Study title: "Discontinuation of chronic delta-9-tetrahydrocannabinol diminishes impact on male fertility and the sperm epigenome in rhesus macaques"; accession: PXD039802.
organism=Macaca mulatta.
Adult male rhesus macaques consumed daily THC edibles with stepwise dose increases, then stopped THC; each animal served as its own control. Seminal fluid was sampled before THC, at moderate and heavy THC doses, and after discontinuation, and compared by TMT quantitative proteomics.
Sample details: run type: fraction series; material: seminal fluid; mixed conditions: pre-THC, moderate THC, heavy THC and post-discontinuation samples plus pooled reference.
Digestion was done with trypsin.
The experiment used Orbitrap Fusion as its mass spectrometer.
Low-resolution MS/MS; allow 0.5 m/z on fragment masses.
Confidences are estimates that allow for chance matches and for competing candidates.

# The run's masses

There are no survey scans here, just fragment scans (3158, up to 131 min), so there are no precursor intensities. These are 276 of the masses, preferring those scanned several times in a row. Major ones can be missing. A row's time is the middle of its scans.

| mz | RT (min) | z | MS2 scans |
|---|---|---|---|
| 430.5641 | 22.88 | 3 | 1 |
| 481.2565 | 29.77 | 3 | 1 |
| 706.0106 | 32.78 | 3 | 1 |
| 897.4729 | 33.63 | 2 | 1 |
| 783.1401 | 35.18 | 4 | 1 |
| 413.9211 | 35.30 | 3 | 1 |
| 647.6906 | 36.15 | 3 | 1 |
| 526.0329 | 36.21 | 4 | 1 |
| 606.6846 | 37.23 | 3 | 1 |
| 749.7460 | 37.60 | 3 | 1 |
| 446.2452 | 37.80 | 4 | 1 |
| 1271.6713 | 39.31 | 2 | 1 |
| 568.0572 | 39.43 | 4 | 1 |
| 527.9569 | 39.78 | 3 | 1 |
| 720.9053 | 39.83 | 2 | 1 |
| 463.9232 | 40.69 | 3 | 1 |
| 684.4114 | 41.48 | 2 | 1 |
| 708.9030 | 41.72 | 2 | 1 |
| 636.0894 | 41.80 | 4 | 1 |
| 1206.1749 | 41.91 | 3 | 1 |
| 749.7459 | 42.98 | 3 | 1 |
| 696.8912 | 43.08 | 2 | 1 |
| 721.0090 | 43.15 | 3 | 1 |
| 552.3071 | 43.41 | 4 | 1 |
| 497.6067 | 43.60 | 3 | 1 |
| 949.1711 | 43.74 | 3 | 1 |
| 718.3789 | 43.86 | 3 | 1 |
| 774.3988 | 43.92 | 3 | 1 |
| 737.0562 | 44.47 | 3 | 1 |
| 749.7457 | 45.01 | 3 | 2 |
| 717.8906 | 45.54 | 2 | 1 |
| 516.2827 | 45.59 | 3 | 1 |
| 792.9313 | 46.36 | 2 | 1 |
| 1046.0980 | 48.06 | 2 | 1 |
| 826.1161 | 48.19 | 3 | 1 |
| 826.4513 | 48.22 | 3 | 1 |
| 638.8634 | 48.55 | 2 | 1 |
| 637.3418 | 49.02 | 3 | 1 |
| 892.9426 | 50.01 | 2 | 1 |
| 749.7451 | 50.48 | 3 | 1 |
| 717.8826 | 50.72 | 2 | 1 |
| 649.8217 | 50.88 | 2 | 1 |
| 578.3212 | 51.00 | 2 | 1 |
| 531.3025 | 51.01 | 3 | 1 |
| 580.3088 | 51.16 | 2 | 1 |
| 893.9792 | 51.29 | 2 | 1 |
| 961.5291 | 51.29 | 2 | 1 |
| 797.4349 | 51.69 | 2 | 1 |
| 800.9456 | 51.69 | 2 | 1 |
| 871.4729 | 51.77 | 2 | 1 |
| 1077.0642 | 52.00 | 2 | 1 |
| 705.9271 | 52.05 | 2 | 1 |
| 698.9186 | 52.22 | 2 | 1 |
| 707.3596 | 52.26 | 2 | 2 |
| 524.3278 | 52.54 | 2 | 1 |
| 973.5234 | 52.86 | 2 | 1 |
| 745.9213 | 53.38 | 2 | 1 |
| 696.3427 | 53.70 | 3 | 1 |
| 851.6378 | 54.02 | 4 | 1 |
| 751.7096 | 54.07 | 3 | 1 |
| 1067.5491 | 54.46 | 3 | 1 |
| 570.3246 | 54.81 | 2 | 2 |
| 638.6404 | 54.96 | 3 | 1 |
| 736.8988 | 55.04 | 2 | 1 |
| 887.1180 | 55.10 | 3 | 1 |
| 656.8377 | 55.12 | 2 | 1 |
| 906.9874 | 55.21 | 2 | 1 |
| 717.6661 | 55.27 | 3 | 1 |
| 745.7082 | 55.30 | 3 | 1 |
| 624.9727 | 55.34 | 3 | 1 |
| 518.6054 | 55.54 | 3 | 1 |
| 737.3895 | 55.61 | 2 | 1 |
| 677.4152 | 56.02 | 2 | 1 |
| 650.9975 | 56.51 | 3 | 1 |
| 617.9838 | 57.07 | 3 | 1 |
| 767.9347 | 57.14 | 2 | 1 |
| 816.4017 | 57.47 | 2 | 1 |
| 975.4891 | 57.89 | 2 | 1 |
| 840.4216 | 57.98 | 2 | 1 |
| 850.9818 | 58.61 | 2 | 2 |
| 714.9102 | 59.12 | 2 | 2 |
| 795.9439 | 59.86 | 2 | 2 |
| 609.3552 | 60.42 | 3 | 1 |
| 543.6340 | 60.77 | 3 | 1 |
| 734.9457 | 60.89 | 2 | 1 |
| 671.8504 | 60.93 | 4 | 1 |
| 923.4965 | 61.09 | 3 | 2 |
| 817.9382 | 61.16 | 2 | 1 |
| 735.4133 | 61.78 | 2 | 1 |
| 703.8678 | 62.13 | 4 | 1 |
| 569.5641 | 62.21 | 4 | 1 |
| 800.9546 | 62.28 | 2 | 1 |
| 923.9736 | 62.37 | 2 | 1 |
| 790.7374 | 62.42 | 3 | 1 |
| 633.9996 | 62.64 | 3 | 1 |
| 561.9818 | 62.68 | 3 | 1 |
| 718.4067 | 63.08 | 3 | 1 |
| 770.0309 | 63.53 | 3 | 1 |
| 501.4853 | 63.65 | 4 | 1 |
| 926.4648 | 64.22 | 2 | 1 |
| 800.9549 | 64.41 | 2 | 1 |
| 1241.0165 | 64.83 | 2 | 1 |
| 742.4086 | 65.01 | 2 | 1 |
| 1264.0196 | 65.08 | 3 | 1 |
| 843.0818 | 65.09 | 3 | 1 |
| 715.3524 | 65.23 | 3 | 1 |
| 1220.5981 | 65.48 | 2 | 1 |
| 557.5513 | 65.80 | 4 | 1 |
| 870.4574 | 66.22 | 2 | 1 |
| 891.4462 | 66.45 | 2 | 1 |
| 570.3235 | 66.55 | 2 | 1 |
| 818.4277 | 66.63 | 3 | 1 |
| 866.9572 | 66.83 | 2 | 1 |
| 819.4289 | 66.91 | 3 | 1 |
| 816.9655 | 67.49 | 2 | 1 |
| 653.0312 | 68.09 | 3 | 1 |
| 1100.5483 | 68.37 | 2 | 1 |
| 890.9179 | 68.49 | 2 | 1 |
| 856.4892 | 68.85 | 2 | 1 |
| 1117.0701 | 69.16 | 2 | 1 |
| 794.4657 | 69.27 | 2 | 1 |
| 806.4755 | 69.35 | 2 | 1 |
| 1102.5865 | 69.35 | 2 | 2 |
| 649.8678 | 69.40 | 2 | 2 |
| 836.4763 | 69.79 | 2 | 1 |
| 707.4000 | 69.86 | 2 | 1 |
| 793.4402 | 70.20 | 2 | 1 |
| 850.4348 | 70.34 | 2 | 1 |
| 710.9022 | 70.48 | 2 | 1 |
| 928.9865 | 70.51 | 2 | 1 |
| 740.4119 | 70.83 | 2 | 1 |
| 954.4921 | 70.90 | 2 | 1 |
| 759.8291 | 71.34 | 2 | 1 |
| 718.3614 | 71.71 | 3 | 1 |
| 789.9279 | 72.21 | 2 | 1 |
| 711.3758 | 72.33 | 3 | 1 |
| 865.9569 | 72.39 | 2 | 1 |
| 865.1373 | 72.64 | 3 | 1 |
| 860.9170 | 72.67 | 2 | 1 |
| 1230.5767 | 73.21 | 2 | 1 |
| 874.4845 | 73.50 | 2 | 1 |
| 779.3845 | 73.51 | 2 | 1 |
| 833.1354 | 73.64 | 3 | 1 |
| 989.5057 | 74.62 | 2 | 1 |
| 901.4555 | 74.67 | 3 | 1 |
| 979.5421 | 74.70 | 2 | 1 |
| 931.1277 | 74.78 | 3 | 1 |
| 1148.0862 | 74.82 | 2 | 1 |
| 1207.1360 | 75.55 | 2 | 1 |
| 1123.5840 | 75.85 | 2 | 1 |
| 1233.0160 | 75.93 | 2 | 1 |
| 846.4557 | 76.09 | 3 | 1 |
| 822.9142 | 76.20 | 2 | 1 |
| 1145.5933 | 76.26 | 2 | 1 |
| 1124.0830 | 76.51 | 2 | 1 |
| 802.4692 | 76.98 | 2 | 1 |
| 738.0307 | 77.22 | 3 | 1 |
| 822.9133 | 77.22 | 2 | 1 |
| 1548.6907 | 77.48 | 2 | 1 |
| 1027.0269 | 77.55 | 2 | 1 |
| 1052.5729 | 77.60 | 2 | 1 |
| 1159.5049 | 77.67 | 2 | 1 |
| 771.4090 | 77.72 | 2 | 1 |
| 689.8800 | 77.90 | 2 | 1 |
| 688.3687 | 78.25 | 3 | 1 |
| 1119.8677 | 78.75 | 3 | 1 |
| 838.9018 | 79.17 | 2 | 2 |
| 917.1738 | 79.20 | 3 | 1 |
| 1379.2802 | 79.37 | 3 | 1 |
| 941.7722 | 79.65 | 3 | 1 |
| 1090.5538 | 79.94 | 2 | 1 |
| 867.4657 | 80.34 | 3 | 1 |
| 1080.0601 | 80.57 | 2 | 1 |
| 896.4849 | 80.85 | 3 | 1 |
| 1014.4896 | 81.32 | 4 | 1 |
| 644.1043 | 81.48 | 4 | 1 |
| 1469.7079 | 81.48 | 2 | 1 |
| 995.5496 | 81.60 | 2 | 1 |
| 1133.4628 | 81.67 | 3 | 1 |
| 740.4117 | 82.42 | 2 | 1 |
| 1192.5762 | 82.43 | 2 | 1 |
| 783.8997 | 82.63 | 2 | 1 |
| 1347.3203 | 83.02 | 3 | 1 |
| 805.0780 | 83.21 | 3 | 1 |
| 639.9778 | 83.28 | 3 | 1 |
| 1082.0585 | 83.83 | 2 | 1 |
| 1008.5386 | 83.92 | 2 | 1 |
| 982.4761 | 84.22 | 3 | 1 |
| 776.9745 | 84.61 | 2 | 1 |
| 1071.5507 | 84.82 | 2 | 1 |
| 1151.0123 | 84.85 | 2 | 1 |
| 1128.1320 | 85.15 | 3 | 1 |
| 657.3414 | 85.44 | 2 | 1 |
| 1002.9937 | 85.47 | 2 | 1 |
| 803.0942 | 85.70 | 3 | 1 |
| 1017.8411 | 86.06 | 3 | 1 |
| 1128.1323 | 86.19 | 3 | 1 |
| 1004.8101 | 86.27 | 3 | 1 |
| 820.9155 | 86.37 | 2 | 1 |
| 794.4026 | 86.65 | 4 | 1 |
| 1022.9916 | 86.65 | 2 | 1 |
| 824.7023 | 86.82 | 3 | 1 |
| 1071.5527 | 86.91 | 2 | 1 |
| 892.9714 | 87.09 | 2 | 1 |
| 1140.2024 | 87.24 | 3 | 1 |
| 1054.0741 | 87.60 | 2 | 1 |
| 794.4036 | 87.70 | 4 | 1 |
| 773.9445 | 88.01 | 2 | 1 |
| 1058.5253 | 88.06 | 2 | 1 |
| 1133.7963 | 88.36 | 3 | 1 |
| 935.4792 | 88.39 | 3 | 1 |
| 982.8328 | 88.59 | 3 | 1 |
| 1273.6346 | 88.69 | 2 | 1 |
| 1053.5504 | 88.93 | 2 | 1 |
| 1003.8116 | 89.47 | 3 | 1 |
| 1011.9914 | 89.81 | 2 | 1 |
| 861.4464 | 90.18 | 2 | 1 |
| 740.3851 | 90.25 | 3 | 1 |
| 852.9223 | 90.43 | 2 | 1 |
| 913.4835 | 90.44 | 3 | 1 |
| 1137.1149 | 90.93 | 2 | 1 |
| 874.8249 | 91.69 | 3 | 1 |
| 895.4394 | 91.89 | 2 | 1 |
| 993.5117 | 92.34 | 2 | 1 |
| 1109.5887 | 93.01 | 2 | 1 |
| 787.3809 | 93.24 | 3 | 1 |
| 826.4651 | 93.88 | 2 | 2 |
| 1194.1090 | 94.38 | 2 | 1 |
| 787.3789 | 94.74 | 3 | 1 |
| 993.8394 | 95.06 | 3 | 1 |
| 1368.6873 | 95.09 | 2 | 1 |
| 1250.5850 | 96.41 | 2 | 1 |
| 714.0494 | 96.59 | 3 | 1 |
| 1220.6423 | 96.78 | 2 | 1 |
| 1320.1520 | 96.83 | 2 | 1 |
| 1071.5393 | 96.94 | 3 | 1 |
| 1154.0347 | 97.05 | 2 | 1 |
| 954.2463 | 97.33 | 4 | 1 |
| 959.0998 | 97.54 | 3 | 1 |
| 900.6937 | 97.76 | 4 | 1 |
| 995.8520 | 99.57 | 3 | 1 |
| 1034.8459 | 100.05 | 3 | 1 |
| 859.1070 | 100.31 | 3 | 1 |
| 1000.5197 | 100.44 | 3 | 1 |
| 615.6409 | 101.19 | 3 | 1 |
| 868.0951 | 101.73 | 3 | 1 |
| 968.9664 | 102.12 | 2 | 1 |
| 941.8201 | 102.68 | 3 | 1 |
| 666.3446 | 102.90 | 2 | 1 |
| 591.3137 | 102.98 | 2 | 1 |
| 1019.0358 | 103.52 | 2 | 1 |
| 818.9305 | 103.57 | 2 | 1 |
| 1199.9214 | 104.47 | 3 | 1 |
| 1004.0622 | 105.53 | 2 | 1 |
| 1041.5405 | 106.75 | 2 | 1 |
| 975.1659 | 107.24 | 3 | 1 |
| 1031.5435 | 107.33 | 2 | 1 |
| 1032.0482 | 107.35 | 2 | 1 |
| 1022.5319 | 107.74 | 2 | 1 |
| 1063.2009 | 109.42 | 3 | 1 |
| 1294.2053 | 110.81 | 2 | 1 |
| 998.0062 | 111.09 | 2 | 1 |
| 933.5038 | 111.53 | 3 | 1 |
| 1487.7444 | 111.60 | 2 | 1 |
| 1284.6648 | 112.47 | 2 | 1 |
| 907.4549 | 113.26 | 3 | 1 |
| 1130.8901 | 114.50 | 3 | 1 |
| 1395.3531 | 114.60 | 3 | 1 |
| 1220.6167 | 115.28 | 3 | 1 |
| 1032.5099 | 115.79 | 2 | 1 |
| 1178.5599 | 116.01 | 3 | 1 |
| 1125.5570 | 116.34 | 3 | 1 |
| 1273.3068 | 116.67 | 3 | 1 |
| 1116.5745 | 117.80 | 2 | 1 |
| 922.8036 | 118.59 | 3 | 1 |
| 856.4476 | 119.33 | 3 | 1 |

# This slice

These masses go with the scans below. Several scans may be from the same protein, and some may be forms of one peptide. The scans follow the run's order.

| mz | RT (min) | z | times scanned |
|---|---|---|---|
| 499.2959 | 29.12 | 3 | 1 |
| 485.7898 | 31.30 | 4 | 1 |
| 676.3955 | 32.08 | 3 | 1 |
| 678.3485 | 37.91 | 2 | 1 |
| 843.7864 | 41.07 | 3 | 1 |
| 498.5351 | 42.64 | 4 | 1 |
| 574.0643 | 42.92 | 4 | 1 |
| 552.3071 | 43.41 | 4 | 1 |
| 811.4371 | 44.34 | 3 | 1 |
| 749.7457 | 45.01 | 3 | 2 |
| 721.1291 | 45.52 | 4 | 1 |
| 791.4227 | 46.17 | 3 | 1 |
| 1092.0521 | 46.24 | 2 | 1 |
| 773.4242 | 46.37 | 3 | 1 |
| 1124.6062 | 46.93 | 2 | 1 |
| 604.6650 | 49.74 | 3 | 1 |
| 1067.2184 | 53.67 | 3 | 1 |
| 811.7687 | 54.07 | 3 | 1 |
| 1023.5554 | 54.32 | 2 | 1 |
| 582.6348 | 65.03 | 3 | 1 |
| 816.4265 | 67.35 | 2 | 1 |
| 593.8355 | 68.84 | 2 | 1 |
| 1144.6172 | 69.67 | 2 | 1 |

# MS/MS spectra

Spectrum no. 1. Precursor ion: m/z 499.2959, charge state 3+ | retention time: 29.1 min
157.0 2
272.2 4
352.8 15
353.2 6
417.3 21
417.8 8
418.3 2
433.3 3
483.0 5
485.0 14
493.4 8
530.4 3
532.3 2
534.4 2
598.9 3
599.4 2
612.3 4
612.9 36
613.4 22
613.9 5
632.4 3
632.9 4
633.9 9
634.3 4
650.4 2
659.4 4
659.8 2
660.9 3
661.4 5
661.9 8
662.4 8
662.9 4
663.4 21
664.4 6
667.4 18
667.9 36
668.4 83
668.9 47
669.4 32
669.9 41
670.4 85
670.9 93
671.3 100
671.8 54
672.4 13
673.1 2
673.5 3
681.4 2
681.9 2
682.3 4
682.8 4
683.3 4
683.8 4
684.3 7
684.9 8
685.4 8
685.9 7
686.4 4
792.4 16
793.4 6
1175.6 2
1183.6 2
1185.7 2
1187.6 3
Ions assigned: 272.2: y2 +PR | 352.8: y3++ +K[+304.2071] | 417.3: y4++ +E | 532.3: y6++ +TE | 433.3: b1 +[+304.2071]-Q | 534.4: b2 +T | 663.4: b3 +E | 792.4: b4 +E | 612.9: b5++ +K[+304.2071] | 661.4: b6++ +P | 664.4: b3 M+1 | 793.4: b4 M+1
Hits:
  [+304.2071]-QTEEK[+304.2071]PR [strong]

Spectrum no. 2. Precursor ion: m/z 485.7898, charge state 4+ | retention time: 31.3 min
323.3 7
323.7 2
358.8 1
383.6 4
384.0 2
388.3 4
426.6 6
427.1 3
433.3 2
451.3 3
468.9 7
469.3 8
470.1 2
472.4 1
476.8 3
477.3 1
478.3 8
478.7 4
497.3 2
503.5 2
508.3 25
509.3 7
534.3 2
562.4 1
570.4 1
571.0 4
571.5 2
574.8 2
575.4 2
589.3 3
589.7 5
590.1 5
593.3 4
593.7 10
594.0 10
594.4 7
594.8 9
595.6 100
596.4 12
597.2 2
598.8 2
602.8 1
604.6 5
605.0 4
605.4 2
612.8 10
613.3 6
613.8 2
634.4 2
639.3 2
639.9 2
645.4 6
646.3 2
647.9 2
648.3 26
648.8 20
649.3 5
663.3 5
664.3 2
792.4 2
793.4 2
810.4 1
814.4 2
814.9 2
Ions assigned: 451.3: y1 +K[+304.2071] | 508.3: y2 +G | 663.3: b3 +[+304.2071]-QTE | 792.4: b4 +E | 612.8: b5++ +K[+304.2071] | 648.3: b6++ +A | 509.3: y2 M+1 | 664.3: b3 M+1 | 793.4: b4 M+1
Hits:
  [+304.2071]-QTEEK[+304.2071]AHGK[+304.2071] [very strong]

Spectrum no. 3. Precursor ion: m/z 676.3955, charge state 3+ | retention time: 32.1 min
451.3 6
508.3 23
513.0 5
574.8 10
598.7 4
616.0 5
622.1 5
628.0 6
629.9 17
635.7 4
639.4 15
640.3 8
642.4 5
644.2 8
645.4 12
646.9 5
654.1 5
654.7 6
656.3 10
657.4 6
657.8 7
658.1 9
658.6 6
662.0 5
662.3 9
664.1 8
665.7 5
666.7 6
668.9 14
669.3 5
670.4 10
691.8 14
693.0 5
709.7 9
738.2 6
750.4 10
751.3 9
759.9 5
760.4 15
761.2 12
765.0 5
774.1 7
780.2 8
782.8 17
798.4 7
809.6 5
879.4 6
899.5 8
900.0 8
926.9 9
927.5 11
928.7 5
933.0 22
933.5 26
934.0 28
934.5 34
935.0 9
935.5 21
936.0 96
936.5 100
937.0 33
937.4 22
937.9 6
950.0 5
Against scan 2, this peptide measures about 87.03 Da heavier. The peaks in common include scan 2's y1 and y2. Moved by the same mass, divided by the ion's charge: that scan's b3 to 750.4 (b4 here), b4 to 879.4 (b5 here), b5++ to 656.3 (b6++ here), b6++ to 691.8 (b7++ here).
Ions assigned: 451.3: y1 +K[+304.2071] | 508.3: y2 +G | 645.4: y3 +H | 574.8: y5++ +K[+304.2071]A | 639.4: y6++ +E | 750.4: b4 | 879.4: b5 +E | 656.3: b6++ +K[+304.2071] | 691.8: b7++ +A | 760.4: b8++ +H | 670.4: p-H2O+++
Hits:
  [+304.2071]-SQTEEK[+304.2071]AHGK[+304.2071] [very strong]

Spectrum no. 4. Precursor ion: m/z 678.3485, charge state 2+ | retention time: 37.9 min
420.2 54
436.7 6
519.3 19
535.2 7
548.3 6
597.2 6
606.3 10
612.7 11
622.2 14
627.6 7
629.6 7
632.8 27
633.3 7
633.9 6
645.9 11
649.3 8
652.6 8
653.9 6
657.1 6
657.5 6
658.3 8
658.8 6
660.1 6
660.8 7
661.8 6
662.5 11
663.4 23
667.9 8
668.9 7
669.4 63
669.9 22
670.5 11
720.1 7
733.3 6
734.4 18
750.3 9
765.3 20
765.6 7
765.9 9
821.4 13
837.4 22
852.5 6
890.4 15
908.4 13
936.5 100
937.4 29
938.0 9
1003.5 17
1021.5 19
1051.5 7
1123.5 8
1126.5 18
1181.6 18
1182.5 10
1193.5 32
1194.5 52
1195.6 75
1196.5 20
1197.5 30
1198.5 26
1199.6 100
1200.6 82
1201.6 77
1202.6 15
Ions assigned: 535.2: y4 | 622.2: y5 +S | 750.3: y6 +Q | 837.4: y7 +S | 936.5: y8 +V | 420.2: b1 +[+304.2071]-D | 519.3: b2 +V | 606.3: b3 +S | 734.4: b4 +Q | 821.4: b5 +S | 908.4: b6 +S | 1021.5: b7 +I | 1181.6: b8 +C[+57.0215] | 733.3: y6-NH3 | 890.4: b6-H2O | 1003.5: b7-H2O | 669.4: p-H2O++ | 937.4: y8 M+1 | 1182.5: b8 M+1
Hits:
  [+304.2071]-DVSQSSIC[+57.0215]R [very strong]

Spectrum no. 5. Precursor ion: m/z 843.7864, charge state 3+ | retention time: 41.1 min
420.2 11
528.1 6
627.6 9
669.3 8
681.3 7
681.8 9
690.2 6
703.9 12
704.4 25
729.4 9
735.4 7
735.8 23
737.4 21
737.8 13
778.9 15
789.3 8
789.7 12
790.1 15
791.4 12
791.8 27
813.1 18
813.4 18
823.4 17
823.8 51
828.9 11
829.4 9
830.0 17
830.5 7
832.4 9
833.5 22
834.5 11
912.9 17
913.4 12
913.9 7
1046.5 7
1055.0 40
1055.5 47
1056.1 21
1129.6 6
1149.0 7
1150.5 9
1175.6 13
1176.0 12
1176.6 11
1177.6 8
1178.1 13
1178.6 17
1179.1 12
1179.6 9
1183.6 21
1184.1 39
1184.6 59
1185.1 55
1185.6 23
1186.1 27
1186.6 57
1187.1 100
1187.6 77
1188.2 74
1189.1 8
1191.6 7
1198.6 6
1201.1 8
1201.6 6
Ions assigned: 704.4: y3 +K[+304.2071]PR | 833.5: y4 +E | 1191.6: y7 +QTE | 1055.5: y15++ | 703.9: y15+++ | 420.2: b1 +[+304.2071]-D | 669.3: b9++ | 912.9: b13++ | 1129.6: b14++ +K[+304.2071] | 834.5: y4 M+1
Hits:
  [+304.2071]-DVSQSSIC[+57.0215]RQTEEK[+304.2071]PR via the M+1 peak [moderate]

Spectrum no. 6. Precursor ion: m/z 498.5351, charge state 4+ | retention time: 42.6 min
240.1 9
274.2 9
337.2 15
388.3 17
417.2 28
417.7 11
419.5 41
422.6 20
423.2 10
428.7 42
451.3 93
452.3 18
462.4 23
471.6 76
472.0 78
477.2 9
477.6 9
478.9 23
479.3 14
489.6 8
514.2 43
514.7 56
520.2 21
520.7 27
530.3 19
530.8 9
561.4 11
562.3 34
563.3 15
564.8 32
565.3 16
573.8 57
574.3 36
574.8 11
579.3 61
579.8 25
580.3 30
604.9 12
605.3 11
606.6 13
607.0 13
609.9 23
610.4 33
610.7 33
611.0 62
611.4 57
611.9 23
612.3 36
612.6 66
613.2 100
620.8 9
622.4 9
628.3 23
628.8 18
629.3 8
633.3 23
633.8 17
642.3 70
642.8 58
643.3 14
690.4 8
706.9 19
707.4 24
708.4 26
Ions assigned: 451.3: y1 +K[+304.2071] | 579.3: y2 +Q | 708.4: y3 +E | 579.8: y7++ | 530.3: b6++ | 573.8: b7++ +S | 642.3: b8++ +H | 428.7: b8+++ | 706.9: b9++ +E | 562.3: a2 | 690.4: a3 or y3-H2O | 452.3: y1 M+1
Hits:
  [+304.2071]-REQDLLSHEQK[+304.2071] [very strong]

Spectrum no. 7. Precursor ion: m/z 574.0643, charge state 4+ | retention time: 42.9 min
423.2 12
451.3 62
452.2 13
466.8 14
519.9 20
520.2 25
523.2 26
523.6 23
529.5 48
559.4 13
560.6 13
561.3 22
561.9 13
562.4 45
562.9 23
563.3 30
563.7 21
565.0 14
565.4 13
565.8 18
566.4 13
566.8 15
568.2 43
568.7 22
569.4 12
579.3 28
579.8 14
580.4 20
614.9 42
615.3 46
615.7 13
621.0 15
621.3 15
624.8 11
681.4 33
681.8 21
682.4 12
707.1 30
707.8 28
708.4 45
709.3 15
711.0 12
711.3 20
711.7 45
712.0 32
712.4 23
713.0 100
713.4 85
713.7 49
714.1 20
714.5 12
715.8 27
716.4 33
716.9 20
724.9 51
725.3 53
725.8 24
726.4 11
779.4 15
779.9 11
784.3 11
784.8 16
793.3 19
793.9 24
Against scan 6, this peptide measures about 302.12 Da heavier. The peaks in common include scan 6's y1, y3 and y7++. Shifted by that mass, divided by the ion's charge: that scan's b6++ to 681.4 (b9++ here), b7++ to 725.3 (b10++ here), b8+++ to 529.5 (b11+++ here).
Ions assigned: 451.3: y1 +K[+304.2071] | 708.4: y3 +EQ | 579.8: y7++ | 568.2: b7++ | 624.8: b8++ +L | 681.4: b9++ +L | 725.3: b10++ +S | 529.5: b11+++ +H | 579.3: y2 or a3 | 452.2: y1 M+1 | 709.3: y3 M+1
Hits:
  [+304.2071]-STNREQDLLSHEQK[+304.2071] [very strong]

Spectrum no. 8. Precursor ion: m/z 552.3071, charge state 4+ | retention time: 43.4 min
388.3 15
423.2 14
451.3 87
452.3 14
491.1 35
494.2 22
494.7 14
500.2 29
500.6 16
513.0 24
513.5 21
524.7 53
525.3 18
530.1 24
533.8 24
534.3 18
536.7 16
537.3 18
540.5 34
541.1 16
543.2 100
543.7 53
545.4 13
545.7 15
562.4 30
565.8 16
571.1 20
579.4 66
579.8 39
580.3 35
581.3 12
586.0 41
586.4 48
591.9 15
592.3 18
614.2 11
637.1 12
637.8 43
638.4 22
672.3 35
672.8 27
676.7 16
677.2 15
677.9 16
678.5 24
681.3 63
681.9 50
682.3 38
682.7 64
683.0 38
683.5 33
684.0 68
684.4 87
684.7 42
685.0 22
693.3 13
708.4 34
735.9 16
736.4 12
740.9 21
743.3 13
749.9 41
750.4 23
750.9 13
Against scan 7, the neutral mass is about 87.03 Da lighter. Shared peaks include scan 7's y1, y3 and y7++. Moved by the same mass, divided by the ion's charge: that scan's b7++ to 524.7 (b6++ here), b10++ to 681.3 (b9++ here).
Ions assigned: 451.3: y1 +K[+304.2071] | 579.4: y2 +Q | 708.4: y3 +E | 579.8: y7++ | 524.7: b6++ | 681.3: b9++ +LLS | 749.9: b10++ +H | 637.8: b8++ or y8++ | 452.3: y1 M+1
Hits:
  [+304.2071]-TNREQDLLSHEQK[+304.2071] [very strong]

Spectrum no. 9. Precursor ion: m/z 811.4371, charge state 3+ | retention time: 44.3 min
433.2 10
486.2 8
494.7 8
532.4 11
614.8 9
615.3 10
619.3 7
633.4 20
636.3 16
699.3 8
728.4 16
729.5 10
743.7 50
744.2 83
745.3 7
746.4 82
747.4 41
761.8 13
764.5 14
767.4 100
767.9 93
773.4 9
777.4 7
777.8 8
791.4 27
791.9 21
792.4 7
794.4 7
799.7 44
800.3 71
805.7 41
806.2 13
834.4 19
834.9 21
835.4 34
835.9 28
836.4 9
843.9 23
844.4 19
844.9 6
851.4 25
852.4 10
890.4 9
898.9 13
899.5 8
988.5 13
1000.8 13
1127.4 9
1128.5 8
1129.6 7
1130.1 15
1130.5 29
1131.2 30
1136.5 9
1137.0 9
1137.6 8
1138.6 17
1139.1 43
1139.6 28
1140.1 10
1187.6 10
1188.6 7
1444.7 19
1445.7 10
Ions assigned: 636.3: y3 +K[+304.2071]AN | 764.5: y4 +Q | 851.4: y5 +S | 988.5: y6 +H | 494.7: y6++ | 843.9: y12++ | 1000.8: y15++ +VTI | 433.2: b1 +[+304.2071]-Q | 532.4: b2 +V | 633.4: b3 +T | 746.4: b4 +I | 1187.6: b8 | 1444.7: b10 +QE | 791.4: b11++ +H | 835.4: b12++ +S | 898.9: b13++ +Q | 743.7: b14+++ +K[+304.2071] | 767.4: b15+++ +A | 619.3: y3-NH3 | 834.4: y5-NH3 | 615.3: b3-H2O | 728.4: b4-H2O | 805.7: p-H2O+++ | 747.4: b4 M+1 | 852.4: y5 M+1 | 1188.6: b8 M+1 | 1445.7: b10 M+1
Hits:
  [+304.2071]-QVTIPSQEQEHSQK[+304.2071]AN [very strong]

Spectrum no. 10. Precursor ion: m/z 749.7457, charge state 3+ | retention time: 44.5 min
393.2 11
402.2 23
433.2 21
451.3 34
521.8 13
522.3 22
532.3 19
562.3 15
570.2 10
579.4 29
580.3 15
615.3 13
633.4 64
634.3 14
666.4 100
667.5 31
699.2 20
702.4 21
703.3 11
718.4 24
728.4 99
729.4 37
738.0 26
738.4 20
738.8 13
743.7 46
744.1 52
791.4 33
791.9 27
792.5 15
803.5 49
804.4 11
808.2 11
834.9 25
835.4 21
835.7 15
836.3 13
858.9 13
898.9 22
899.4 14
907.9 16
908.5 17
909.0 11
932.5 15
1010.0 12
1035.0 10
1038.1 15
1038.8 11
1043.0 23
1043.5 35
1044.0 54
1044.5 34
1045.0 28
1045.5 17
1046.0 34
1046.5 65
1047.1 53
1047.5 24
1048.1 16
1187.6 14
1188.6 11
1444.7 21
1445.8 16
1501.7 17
Against scan 9, the neutral mass is about 185.07 Da lighter. Shared peaks include scan 9's b1, b2, b3, b8, b10, b11++ and b12++. Shifted by that mass, divided by the ion's charge: scan 9's y3 to 451.3 (y1 here), y4 to 579.4 (y2 here), y5 to 666.4 (y3 here), y6 to 803.5 (y4 here), y6++ to 402.2 (y4++ here).
Ions assigned: 451.3: y1 +K[+304.2071] | 579.4: y2 +Q | 666.4: y3 +S | 803.5: y4 +H | 402.2: y4++ | 932.5: y5 +E | 1501.7: y10 | 808.2: y11++ +I | 858.9: y12++ +T | 908.5: y13++ +V | 433.2: b1 +[+304.2071]-Q | 532.3: b2 +V | 633.4: b3 +T | 1187.6: b8 | 1444.7: b10 +QE | 791.4: b11++ +H | 834.9: b12++ +S | 562.3: y2-NH3 | 1043.5: y6-NH3 | 615.3: b3-H2O | 728.4: b4-H2O | 718.4: a4 | 898.9: b13++ or y13-H2O++ | 744.1: p-H2O+++ | 580.3: y2 M+1 | 634.3: b3 M+1 | 667.5: y3 M+1 | 729.4: b4-H2O M+1 | 804.4: y4 M+1 | 1188.6: b8 M+1 | 1445.8: b10 M+1
Hits:
  [+304.2071]-QVTIPSQEQEHSQK[+304.2071] [very strong]

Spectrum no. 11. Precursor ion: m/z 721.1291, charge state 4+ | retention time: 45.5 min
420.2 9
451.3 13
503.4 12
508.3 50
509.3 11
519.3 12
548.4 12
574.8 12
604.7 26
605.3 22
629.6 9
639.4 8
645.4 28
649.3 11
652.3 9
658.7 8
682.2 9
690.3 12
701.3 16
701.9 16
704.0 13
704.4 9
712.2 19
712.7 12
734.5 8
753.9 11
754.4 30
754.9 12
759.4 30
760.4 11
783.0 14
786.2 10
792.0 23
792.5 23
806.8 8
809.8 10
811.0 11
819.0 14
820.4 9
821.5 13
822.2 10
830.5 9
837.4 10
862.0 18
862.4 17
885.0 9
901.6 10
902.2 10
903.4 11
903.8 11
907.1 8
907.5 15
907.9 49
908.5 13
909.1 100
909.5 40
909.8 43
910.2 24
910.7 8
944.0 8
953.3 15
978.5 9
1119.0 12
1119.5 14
Against scan 3, the neutral mass is about 854.32 Da heavier. The peaks in common include that scan's y1, y2 and y3. Shifted by that mass, divided by the ion's charge: scan 3's b7++ to 1119.0 (b15++ here).
Ions assigned: 451.3: y1 +K[+304.2071] | 508.3: y2 +G | 645.4: y3 +H | 754.4: y8++ | 819.0: y9++ +Q[+0.9840] | 862.4: y10++ +S | 944.0: y11++ +Y | 420.2: b1 +[+304.2071]-D | 519.3: b2 +V | 734.5: b4 +SQ | 821.5: b5 +S | 1119.0: b15++ | 509.3: y2 M+1
Hits:
  [+304.2071]-DVSQSSSYSQ[+0.9840]TEEK[+304.2071]AHGK[+304.2071] [strong]

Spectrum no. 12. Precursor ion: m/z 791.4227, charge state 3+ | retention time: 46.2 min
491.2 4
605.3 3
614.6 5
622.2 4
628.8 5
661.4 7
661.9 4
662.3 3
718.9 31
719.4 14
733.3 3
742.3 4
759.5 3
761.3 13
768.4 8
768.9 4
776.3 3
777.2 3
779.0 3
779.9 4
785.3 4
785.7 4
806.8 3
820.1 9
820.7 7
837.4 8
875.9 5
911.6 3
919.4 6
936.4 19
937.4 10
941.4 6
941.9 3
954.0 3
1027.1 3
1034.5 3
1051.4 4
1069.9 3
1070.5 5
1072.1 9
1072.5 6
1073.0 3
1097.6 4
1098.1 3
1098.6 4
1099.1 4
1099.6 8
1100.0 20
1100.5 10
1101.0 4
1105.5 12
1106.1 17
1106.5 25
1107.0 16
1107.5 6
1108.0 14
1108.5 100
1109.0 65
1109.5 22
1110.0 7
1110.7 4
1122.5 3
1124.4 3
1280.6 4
Against scan 4, this peptide measures about 1016.56 Da heavier. Shared peaks include scan 4's y5, y7 and y8.
Ions assigned: 622.2: y5 | 837.4: y7 +SQ | 936.4: y8 +V | 1051.4: y9 +D | 742.3: y10++ +K[+304.2071] | 941.4: y14++ | 491.2: b2 +[+304.2071]-GE | 605.3: b3 +N | 761.3: b5 +GV | 718.9: b8++ +QK[+304.2071]D | 768.4: b9++ +V | 1100.0: b15++ | 937.4: y8 M+1
Hits:
  [+304.2071]-GENGVQK[+304.2071]DVSQSSIC[+57.0215]R [very strong]

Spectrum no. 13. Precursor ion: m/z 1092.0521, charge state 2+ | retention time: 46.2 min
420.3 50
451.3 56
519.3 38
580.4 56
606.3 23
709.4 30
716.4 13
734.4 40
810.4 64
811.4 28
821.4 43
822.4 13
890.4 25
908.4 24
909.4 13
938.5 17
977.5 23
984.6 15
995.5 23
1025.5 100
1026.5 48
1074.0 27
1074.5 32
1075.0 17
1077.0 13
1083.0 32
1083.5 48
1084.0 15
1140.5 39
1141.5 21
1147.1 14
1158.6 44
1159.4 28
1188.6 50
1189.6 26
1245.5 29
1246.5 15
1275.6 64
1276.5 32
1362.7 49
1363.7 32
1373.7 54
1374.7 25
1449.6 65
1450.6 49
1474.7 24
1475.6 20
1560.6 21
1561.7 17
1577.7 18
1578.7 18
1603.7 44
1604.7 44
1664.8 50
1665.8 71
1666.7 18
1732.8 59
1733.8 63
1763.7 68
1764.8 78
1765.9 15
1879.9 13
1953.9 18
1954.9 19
Relative to scan 11, the neutral mass is about 698.40 Da lighter. The peaks in common include scan 11's b1, b2, b4, b5 and y1.
Ions assigned: 451.3: y1 +K[+304.2071] | 580.4: y2 +E | 709.4: y3 +E | 810.4: y4 +T | 938.5: y5 +Q | 1025.5: y6 +S | 1188.6: y7 +Y | 1275.6: y8 +S | 1362.7: y9 +S | 1449.6: y10 +S | 1577.7: y11 +Q | 1664.8: y12 +S | 1763.7: y13 +V | 420.3: b1 +[+304.2071]-D | 519.3: b2 +V | 606.3: b3 +S | 734.4: b4 +Q | 821.4: b5 +S | 908.4: b6 +S | 995.5: b7 +S | 1158.6: b8 +Y | 1245.5: b9 +S | 1373.7: b10 +Q | 1474.7: b11 +T | 1603.7: b12 +E | 1732.8: b13 +E | 716.4: b4-H2O | 890.4: b6-H2O | 977.5: b7-H2O | 1140.5: b8-H2O | 1083.5: p-H2O++ | 811.4: y4 M+1 | 822.4: b5 M+1 | 909.4: b6 M+1 | 1026.5: y6 M+1 | 1159.4: b8 M+1 | 1189.6: y7 M+1 | 1246.5: b9 M+1 | 1276.5: y8 M+1 | 1363.7: y9 M+1 | 1374.7: b10 M+1 | 1450.6: y10 M+1 | 1475.6: b11 M+1 | 1578.7: y11 M+1 | 1604.7: b12 M+1 | 1733.8: b13 M+1 | 1764.8: y13 M+1
Hits:
  [+304.2071]-DVSQSSSYSQTEEK[+304.2071] [very strong]

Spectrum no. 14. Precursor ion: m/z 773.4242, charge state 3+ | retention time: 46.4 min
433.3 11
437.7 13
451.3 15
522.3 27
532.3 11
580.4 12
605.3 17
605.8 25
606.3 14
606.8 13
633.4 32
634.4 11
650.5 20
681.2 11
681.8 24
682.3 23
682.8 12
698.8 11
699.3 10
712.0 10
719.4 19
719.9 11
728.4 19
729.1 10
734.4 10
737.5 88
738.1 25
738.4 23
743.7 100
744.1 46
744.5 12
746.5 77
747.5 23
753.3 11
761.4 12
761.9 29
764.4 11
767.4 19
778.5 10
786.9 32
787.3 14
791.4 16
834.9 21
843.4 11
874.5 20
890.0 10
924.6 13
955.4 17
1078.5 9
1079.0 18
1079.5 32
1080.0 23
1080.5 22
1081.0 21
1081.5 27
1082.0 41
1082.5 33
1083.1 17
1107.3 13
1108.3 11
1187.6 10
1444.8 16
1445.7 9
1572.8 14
Compared with scan 10, this peptide measures about 71.04 Da heavier. The peaks in common include scan 10's b1, b2, b3, b8, b10 and b11++. Moved by the same mass, divided by the ion's charge: that scan's y1 to 522.3 (y2 here), y2 to 650.5 (y3 here), y3 to 737.5 (y4 here), y4 to 874.5 (y5 here), y4++ to 437.7 (y5++ here).
Ions assigned: 522.3: y2 +K[+304.2071]A | 650.5: y3 +Q | 737.5: y4 +S | 874.5: y5 +H | 437.7: y5++ | 1572.8: y11 | 786.9: y11++ | 433.3: b1 +[+304.2071]-Q | 532.3: b2 +V | 633.4: b3 +T | 746.5: b4 +I | 1187.6: b8 | 1444.8: b10 +QE | 791.4: b11++ +H | 743.7: b14+++ +SQK[+304.2071] | 719.4: y4-H2O | 728.4: b4-H2O | 890.0: b13-H2O++ | 843.4: b5 or y12++ | 767.4: p-H2O+++ | 634.4: b3 M+1 | 747.5: b4 M+1 | 1445.7: b10 M+1
Hits:
  [+304.2071]-QVTIPSQEQEHSQK[+304.2071]A [very strong]

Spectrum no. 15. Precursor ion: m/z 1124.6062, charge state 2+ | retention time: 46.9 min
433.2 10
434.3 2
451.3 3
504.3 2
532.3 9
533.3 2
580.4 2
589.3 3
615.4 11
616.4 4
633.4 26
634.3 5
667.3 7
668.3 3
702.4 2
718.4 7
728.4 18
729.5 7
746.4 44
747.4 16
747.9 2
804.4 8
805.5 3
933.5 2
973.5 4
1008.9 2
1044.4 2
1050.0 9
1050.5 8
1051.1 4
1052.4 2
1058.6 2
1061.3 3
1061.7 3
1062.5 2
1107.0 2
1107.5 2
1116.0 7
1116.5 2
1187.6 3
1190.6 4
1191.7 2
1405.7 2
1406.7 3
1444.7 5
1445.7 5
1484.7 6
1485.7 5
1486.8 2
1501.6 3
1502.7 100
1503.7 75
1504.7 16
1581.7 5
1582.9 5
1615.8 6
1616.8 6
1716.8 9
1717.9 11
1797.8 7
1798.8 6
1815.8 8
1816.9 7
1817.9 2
Against scan 10, the neutral mass is about 0.98 Da heavier. Shared peaks include scan 10's b1, b2, b3, b8, b10 and y1.
Ions assigned: 451.3: y1 +K[+304.2071] | 580.4: y2 +Q[+0.9840] | 667.3: y3 +S | 804.4: y4 +H | 933.5: y5 +E | 1190.6: y7 +EQ | 1405.7: y9 +SQ | 1502.7: y10 +P | 1615.8: y11 +I | 1716.8: y12 +T | 1815.8: y13 +V | 433.2: b1 +[+304.2071]-Q | 532.3: b2 +V | 633.4: b3 +T | 746.4: b4 +I | 1058.6: b7 +PSQ | 1187.6: b8 +E | 1444.7: b10 +QE | 1581.7: b11 +H | 1044.4: y6-NH3 | 1484.7: y10-H2O | 615.4: b3-H2O | 728.4: b4-H2O | 504.3: a2 | 718.4: a4 | 533.3: b2 M+1 | 634.3: b3 M+1 | 668.3: y3 M+1 | 747.4: b4 M+1 | 805.5: y4 M+1 | 1191.7: y7 M+1 | 1445.7: b10 M+1 | 1503.7: y10 M+1 | 1582.9: b11 M+1 | 1616.8: y11 M+1 | 1717.9: y12 M+1 | 1816.9: y13 M+1
Hits:
  [+304.2071]-QVTIPSQEQEHSQ[+0.9840]K[+304.2071] [very strong]

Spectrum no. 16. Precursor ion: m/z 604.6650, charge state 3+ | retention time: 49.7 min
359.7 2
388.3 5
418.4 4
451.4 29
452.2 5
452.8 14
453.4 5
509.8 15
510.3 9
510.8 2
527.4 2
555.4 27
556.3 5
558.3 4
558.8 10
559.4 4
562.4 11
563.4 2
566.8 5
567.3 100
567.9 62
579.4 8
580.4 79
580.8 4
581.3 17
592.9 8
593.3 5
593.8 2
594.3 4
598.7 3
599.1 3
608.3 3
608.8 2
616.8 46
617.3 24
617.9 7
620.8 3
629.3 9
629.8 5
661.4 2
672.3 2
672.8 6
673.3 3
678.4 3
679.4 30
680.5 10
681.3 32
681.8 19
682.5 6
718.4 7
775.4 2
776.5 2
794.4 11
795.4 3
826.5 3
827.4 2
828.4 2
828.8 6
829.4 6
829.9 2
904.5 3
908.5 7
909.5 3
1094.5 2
Ions assigned: 451.4: y1 +K[+304.2071] | 580.4: y2 +Q[+0.9840] | 679.4: y3 +V | 794.4: y4 +D | 908.5: y5 +N | 1094.5: y7 +GE | 629.3: y8++ +Y | 418.4: b1 +[+304.2071]-L | 555.4: b2 +H | 718.4: b3 +Y | 359.7: b3++ | 775.4: b4 +G | 904.5: b5 +E | 452.8: b5++ | 509.8: b6++ +N | 567.3: b7++ +D | 616.8: b8++ +V | 681.3: b9++ +Q[+0.9840] | 562.4: y2-H2O | 527.4: a2 | 452.2: y1 M+1 | 556.3: b2 M+1 | 680.5: y3 M+1 | 795.4: y4 M+1 | 909.5: y5 M+1
Hits:
  [+304.2071]-LHYGENDVQ[+0.9840]K[+304.2071] [very strong]

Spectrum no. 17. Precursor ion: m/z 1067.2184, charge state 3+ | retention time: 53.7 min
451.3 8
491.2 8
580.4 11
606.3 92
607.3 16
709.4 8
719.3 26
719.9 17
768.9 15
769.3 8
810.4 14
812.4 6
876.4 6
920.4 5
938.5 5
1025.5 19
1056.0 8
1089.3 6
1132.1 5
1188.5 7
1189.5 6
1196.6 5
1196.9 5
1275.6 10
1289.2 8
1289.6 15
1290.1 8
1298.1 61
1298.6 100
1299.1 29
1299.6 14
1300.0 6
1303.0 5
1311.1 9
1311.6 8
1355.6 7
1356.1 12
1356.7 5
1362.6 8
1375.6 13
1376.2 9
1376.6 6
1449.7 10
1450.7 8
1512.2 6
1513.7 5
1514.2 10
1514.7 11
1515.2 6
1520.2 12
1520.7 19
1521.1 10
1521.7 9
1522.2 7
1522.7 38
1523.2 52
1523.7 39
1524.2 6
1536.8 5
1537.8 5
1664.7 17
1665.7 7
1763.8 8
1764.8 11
Against scan 13, this peptide measures about 1016.54 Da heavier. Shared peaks include scan 13's y5, y6, y7, y8, y9, y10, y12 and y13.
Ions assigned: 451.3: y1 +K[+304.2071] | 580.4: y2 +E | 709.4: y3 +E | 810.4: y4 +T | 938.5: y5 +Q | 1025.5: y6 +S | 1188.5: y7 +Y | 1275.6: y8 +S | 1362.6: y9 +S | 1449.7: y10 +S | 1664.7: y12 +SQ | 1763.8: y13 +V | 1298.6: y18++ | 491.2: b2 +[+304.2071]-GE | 719.3: b8++ | 768.9: b9++ +V | 812.4: b10++ +S | 876.4: b11++ +Q | 1132.1: b16++ | 1311.1: b19++ +QTE | 1375.6: b20++ +E | 920.4: y5-H2O | 1289.2: y18-H2O++ | 1189.5: y7 M+1 | 1450.7: y10 M+1 | 1665.7: y12 M+1 | 1764.8: y13 M+1
Hits:
  [+304.2071]-GENGVQK[+304.2071]DVSQSSSYSQTEEK[+304.2071] [very strong]

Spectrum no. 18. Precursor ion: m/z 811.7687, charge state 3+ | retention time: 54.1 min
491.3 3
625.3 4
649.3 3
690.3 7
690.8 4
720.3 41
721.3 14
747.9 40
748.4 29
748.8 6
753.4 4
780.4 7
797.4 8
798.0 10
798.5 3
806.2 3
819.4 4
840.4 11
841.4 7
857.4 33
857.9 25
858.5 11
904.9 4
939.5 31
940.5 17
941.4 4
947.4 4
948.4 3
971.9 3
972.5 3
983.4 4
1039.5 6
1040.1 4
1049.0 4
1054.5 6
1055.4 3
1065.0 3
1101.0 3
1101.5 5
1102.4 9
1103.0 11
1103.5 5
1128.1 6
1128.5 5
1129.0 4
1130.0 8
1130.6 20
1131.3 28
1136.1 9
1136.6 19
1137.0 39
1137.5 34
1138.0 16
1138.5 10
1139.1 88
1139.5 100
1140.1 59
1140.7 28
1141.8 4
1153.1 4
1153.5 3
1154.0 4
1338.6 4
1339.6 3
Ions assigned: 625.3: y5 | 753.4: y6 +Q | 840.4: y7 +S | 939.5: y8 +V | 1054.5: y9 +D | 857.4: y12++ +VQK[+304.2071] | 971.9: y14++ +ND | 491.3: b2 +[+304.2071]-GE | 720.3: b4 +ND | 819.4: b5 +V | 947.4: b6 +Q | 747.9: b8++ +K[+304.2071]D | 797.4: b9++ +V | 904.9: b11++ +SQ | 1130.6: b15++ | 721.3: b4 M+1 | 841.4: y7 M+1 | 940.5: y8 M+1 | 1055.4: y9 M+1
Hits:
  [+304.2071]-GENDVQK[+304.2071]DVSQSSIYR [very strong]

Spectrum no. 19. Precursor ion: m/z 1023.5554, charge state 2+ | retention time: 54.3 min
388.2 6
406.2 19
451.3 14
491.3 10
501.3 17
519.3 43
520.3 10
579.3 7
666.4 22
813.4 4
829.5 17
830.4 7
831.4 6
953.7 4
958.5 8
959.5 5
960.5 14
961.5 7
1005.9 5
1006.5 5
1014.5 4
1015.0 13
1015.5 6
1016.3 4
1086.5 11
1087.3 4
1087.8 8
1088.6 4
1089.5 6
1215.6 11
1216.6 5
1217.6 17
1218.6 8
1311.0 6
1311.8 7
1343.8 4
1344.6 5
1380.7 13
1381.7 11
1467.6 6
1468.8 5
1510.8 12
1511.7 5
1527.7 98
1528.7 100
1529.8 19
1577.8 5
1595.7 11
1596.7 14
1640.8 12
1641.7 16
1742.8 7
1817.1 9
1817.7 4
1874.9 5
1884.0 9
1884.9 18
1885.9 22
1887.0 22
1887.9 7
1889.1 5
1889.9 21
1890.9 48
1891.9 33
Ions assigned: 451.3: y1 +K[+304.2071] | 579.3: y2 +Q | 666.4: y3 +S | 829.5: y4 +Y | 958.5: y5 +E | 1086.5: y6 +Q | 1215.6: y7 +E | 1527.7: y10 +PSQ | 1640.8: y11 +I | 406.2: b1 +[+304.2071]-T | 519.3: b2 +I | 960.5: b6 | 1088.6: b7 +Q | 1217.6: b8 +E | 1380.7: b9 +Y | 1467.6: b10 +S | 1595.7: b11 +Q | 1510.8: y10-NH3 | 501.3: b2-H2O | 813.4: b5-H2O | 1577.8: b11-H2O | 491.3: a2 | 1014.5: p-H2O++ | 520.3: b2 M+1 | 830.4: y4 M+1 | 959.5: y5 M+1 | 961.5: b6 M+1 | 1087.3: y6 M+1 | 1216.6: y7 M+1 | 1218.6: b8 M+1 | 1381.7: b9 M+1 | 1468.8: b10 M+1 | 1511.7: y10-NH3 M+1 | 1528.7: y10 M+1 | 1596.7: b11 M+1
Hits:
  [+304.2071]-TIPSQEQEYSQK[+304.2071] [very strong]

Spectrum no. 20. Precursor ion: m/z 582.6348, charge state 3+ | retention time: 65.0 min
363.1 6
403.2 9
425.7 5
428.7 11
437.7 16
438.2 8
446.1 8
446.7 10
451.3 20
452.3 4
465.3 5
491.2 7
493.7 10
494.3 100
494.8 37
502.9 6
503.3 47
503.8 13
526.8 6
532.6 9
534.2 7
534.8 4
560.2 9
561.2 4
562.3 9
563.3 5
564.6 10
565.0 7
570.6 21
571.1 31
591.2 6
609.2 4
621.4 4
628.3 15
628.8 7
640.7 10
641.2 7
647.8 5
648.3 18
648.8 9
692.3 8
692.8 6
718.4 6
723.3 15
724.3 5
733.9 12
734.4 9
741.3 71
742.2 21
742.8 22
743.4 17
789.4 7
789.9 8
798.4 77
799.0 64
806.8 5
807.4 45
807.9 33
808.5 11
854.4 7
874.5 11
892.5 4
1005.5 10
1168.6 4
Ions assigned: 363.1: y3 +TEN | 491.2: y4 +Q | 741.3: y6 +YS | 854.4: y7 +I | 718.4: b4 | 892.5: b6 +SS | 446.7: b6++ | 1005.5: b7 +I | 503.8: b7++ | 1168.6: b8 +Y | 628.3: b9++ +S | 692.3: b10++ +Q | 742.8: b11++ +T | 807.4: b12++ +E | 560.2: y5-H2O | 723.3: y6-H2O | 874.5: b6-H2O | 437.7: b6-H2O++ | 494.3: b7-H2O++ | 733.9: b11-H2O++ | 798.4: b12-H2O++ | 562.3: a3 | 742.2: y6 M+1
Hits:
  [+304.2071]-VVSQSSIYSQTEN [very strong]

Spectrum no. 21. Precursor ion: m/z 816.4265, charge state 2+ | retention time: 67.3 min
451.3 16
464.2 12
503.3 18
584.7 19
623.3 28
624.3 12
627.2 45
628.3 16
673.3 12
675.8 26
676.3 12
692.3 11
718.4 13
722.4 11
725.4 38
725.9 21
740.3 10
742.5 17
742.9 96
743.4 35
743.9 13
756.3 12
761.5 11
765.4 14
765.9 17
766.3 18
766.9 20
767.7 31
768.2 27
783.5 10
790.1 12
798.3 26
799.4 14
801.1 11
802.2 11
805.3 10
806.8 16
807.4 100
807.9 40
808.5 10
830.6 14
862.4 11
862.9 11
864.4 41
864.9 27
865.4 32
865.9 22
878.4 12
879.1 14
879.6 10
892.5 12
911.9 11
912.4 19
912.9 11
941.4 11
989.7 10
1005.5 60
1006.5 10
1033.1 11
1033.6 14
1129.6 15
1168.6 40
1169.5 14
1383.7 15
Against scan 20, this peptide measures about 114.04 Da lighter. Recurring here: that scan's b4, b6, b7 and b8. Shifted by that mass: that scan's y6 to 627.2 (y5 here), y7 to 740.3 (y6 here).
Ions assigned: 464.2: y4 | 627.2: y5 +Y | 740.3: y6 +I | 1129.6: y10 | 503.3: b2 +[+304.2071]-VV | 718.4: b4 +SQ | 805.3: b5 +S | 892.5: b6 +S | 1005.5: b7 +I | 1168.6: b8 +Y | 1383.7: b10 +SQ | 807.4: p-H2O++ | 628.3: y5 M+1 | 1006.5: b7 M+1 | 1169.5: b8 M+1
Hits:
  [+304.2071]-VVSQSSIYSQTE [very strong]

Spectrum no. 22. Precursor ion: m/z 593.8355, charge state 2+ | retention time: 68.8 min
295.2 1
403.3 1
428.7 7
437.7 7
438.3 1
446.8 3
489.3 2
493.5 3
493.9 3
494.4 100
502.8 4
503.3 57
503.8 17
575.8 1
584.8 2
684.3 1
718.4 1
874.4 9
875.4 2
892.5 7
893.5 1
Compared with scan 21, the neutral mass is about 445.18 Da lighter. Shared peaks include that scan's b2, b4 and b6. Moved by the same mass: that scan's y6 to 295.2 (y2 here).
Ions assigned: 295.2: y2 +IY | 503.3: b2 +[+304.2071]-VV | 718.4: b4 +SQ | 892.5: b6 +SS | 874.4: b6-H2O | 584.8: p-H2O++ | 893.5: b6 M+1
Hits:
  [+304.2071]-VVSQSSIY [moderate]

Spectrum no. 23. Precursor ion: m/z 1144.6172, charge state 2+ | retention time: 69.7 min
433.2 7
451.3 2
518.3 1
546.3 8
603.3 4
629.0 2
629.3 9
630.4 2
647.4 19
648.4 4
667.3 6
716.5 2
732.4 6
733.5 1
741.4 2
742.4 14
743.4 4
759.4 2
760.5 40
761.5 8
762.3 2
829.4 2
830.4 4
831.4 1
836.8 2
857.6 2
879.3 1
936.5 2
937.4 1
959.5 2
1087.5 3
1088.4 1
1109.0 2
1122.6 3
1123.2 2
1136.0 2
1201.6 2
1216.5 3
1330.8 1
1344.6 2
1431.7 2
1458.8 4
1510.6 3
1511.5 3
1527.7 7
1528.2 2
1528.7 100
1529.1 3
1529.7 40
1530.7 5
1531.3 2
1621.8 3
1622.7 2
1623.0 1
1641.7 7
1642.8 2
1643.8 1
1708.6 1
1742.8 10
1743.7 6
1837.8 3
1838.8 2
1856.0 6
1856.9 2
Ions assigned: 451.3: y1 +K[+304.2071] | 667.3: y3 +SQ[+0.9840] | 830.4: y4 +Y | 959.5: y5 +E | 1087.5: y6 +Q | 1216.5: y7 +E | 1528.7: y10 +PSQ | 1641.7: y11 +I | 1742.8: y12 +T | 1856.0: y13 +I | 546.3: b2 +[+304.2071]-QI | 647.4: b3 +T | 760.5: b4 +I | 1201.6: b8 | 1458.8: b10 +QE | 1621.8: b11 +Y | 1837.8: b13 +SQ[+0.9840] | 1510.6: y10-H2O | 629.3: b3-H2O | 742.4: b4-H2O | 518.3: a2 | 732.4: a4 | 829.4: a5 | 648.4: b3 M+1 | 761.5: b4 M+1 | 831.4: y4 M+1 | 1088.4: y6 M+1 | 1511.5: y10-H2O M+1 | 1622.7: b11 M+1 | 1642.8: y11 M+1 | 1743.7: y12 M+1 | 1856.9: y13 M+1
Hits:
  [+304.2071]-QITIPSQEQEYSQ[+0.9840]K[+304.2071] [very strong]

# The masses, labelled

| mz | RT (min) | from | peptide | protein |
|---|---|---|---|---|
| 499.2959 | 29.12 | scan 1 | [+304.2071]-QTEEK[+304.2071]PR | Semenogelin II (A0A5F8AN13) |
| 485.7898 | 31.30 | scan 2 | [+304.2071]-QTEEK[+304.2071]AHGK[+304.2071] | Semenogelin II (A0A5F8AN13) |
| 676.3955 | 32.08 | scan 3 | [+304.2071]-SQTEEK[+304.2071]AHGK[+304.2071] | Semenogelin II (A0A5F8AN13) |
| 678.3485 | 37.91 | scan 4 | [+304.2071]-DVSQSSIC[+57.0215]R | Semenogelin II (A0A5F8AN13) |
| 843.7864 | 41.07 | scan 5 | [+304.2071]-DVSQSSIC[+57.0215]RQTEEK[+304.2071]PR via the M+1 peak (uncertain) | Semenogelin II (A0A5F8AN13), if the peptide is right |
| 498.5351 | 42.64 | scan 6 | [+304.2071]-REQDLLSHEQK[+304.2071] | Semenogelin II (A0A5F8AN13) |
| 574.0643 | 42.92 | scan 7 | [+304.2071]-STNREQDLLSHEQK[+304.2071] | Semenogelin II (A0A5F8AN13) |
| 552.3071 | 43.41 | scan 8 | [+304.2071]-TNREQDLLSHEQK[+304.2071] | Semenogelin II (A0A5F8AN13) |
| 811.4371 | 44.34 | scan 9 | [+304.2071]-QVTIPSQEQEHSQK[+304.2071]AN | Semenogelin II (A0A5F8AN13) |
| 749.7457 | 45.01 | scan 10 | [+304.2071]-QVTIPSQEQEHSQK[+304.2071] | Semenogelin II (A0A5F8AN13) |
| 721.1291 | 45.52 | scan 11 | [+304.2071]-DVSQSSSYSQ[+0.9840]TEEK[+304.2071]AHGK[+304.2071] | Semenogelin II (A0A5F8AN13) |
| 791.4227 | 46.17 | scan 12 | [+304.2071]-GENGVQK[+304.2071]DVSQSSIC[+57.0215]R | Semenogelin II (A0A5F8AN13) |
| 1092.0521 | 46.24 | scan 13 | [+304.2071]-DVSQSSSYSQTEEK[+304.2071] | Semenogelin II (A0A5F8AN13) |
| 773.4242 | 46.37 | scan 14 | [+304.2071]-QVTIPSQEQEHSQK[+304.2071]A | Semenogelin II (A0A5F8AN13) |
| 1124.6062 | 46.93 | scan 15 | [+304.2071]-QVTIPSQEQEHSQ[+0.9840]K[+304.2071] | Semenogelin II (A0A5F8AN13) |
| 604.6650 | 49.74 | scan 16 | [+304.2071]-LHYGENDVQ[+0.9840]K[+304.2071] | Semenogelin II (A0A5F8AN13) |
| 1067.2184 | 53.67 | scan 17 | [+304.2071]-GENGVQK[+304.2071]DVSQSSSYSQTEEK[+304.2071] | Semenogelin II (A0A5F8AN13) |
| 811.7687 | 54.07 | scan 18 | [+304.2071]-GENDVQK[+304.2071]DVSQSSIYR | Semenogelin II (A0A5F8AN13) |
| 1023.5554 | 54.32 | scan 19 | [+304.2071]-TIPSQEQEYSQK[+304.2071] | Semenogelin II (A0A5F8AN13) |
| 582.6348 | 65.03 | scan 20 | [+304.2071]-VVSQSSIYSQTEN | Semenogelin II (A0A5F8AN13) |
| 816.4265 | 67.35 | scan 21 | [+304.2071]-VVSQSSIYSQTE | Semenogelin II (A0A5F8AN13) |
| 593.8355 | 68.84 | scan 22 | [+304.2071]-VVSQSSIY (uncertain) | Semenogelin II (A0A5F8AN13), if the peptide is right |
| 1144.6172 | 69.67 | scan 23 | [+304.2071]-QITIPSQEQEYSQ[+0.9840]K[+304.2071] | Semenogelin II (A0A5F8AN13) |

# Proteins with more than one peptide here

- Scans 1, 2, 3, 4, 6, 7, 8, 9, 10, 11, 12, 13, 14, 15, 16, 17, 18, 19, 20, 21 and 23: 20 peptides of Semenogelin II (A0A5F8AN13). These scans cover residues 371-379, 383-398, 415-437, 443-456, 472-490, 535-559, 662-674 and 704-717 of its 756 residues. Scans 5 and 22 may belong here too.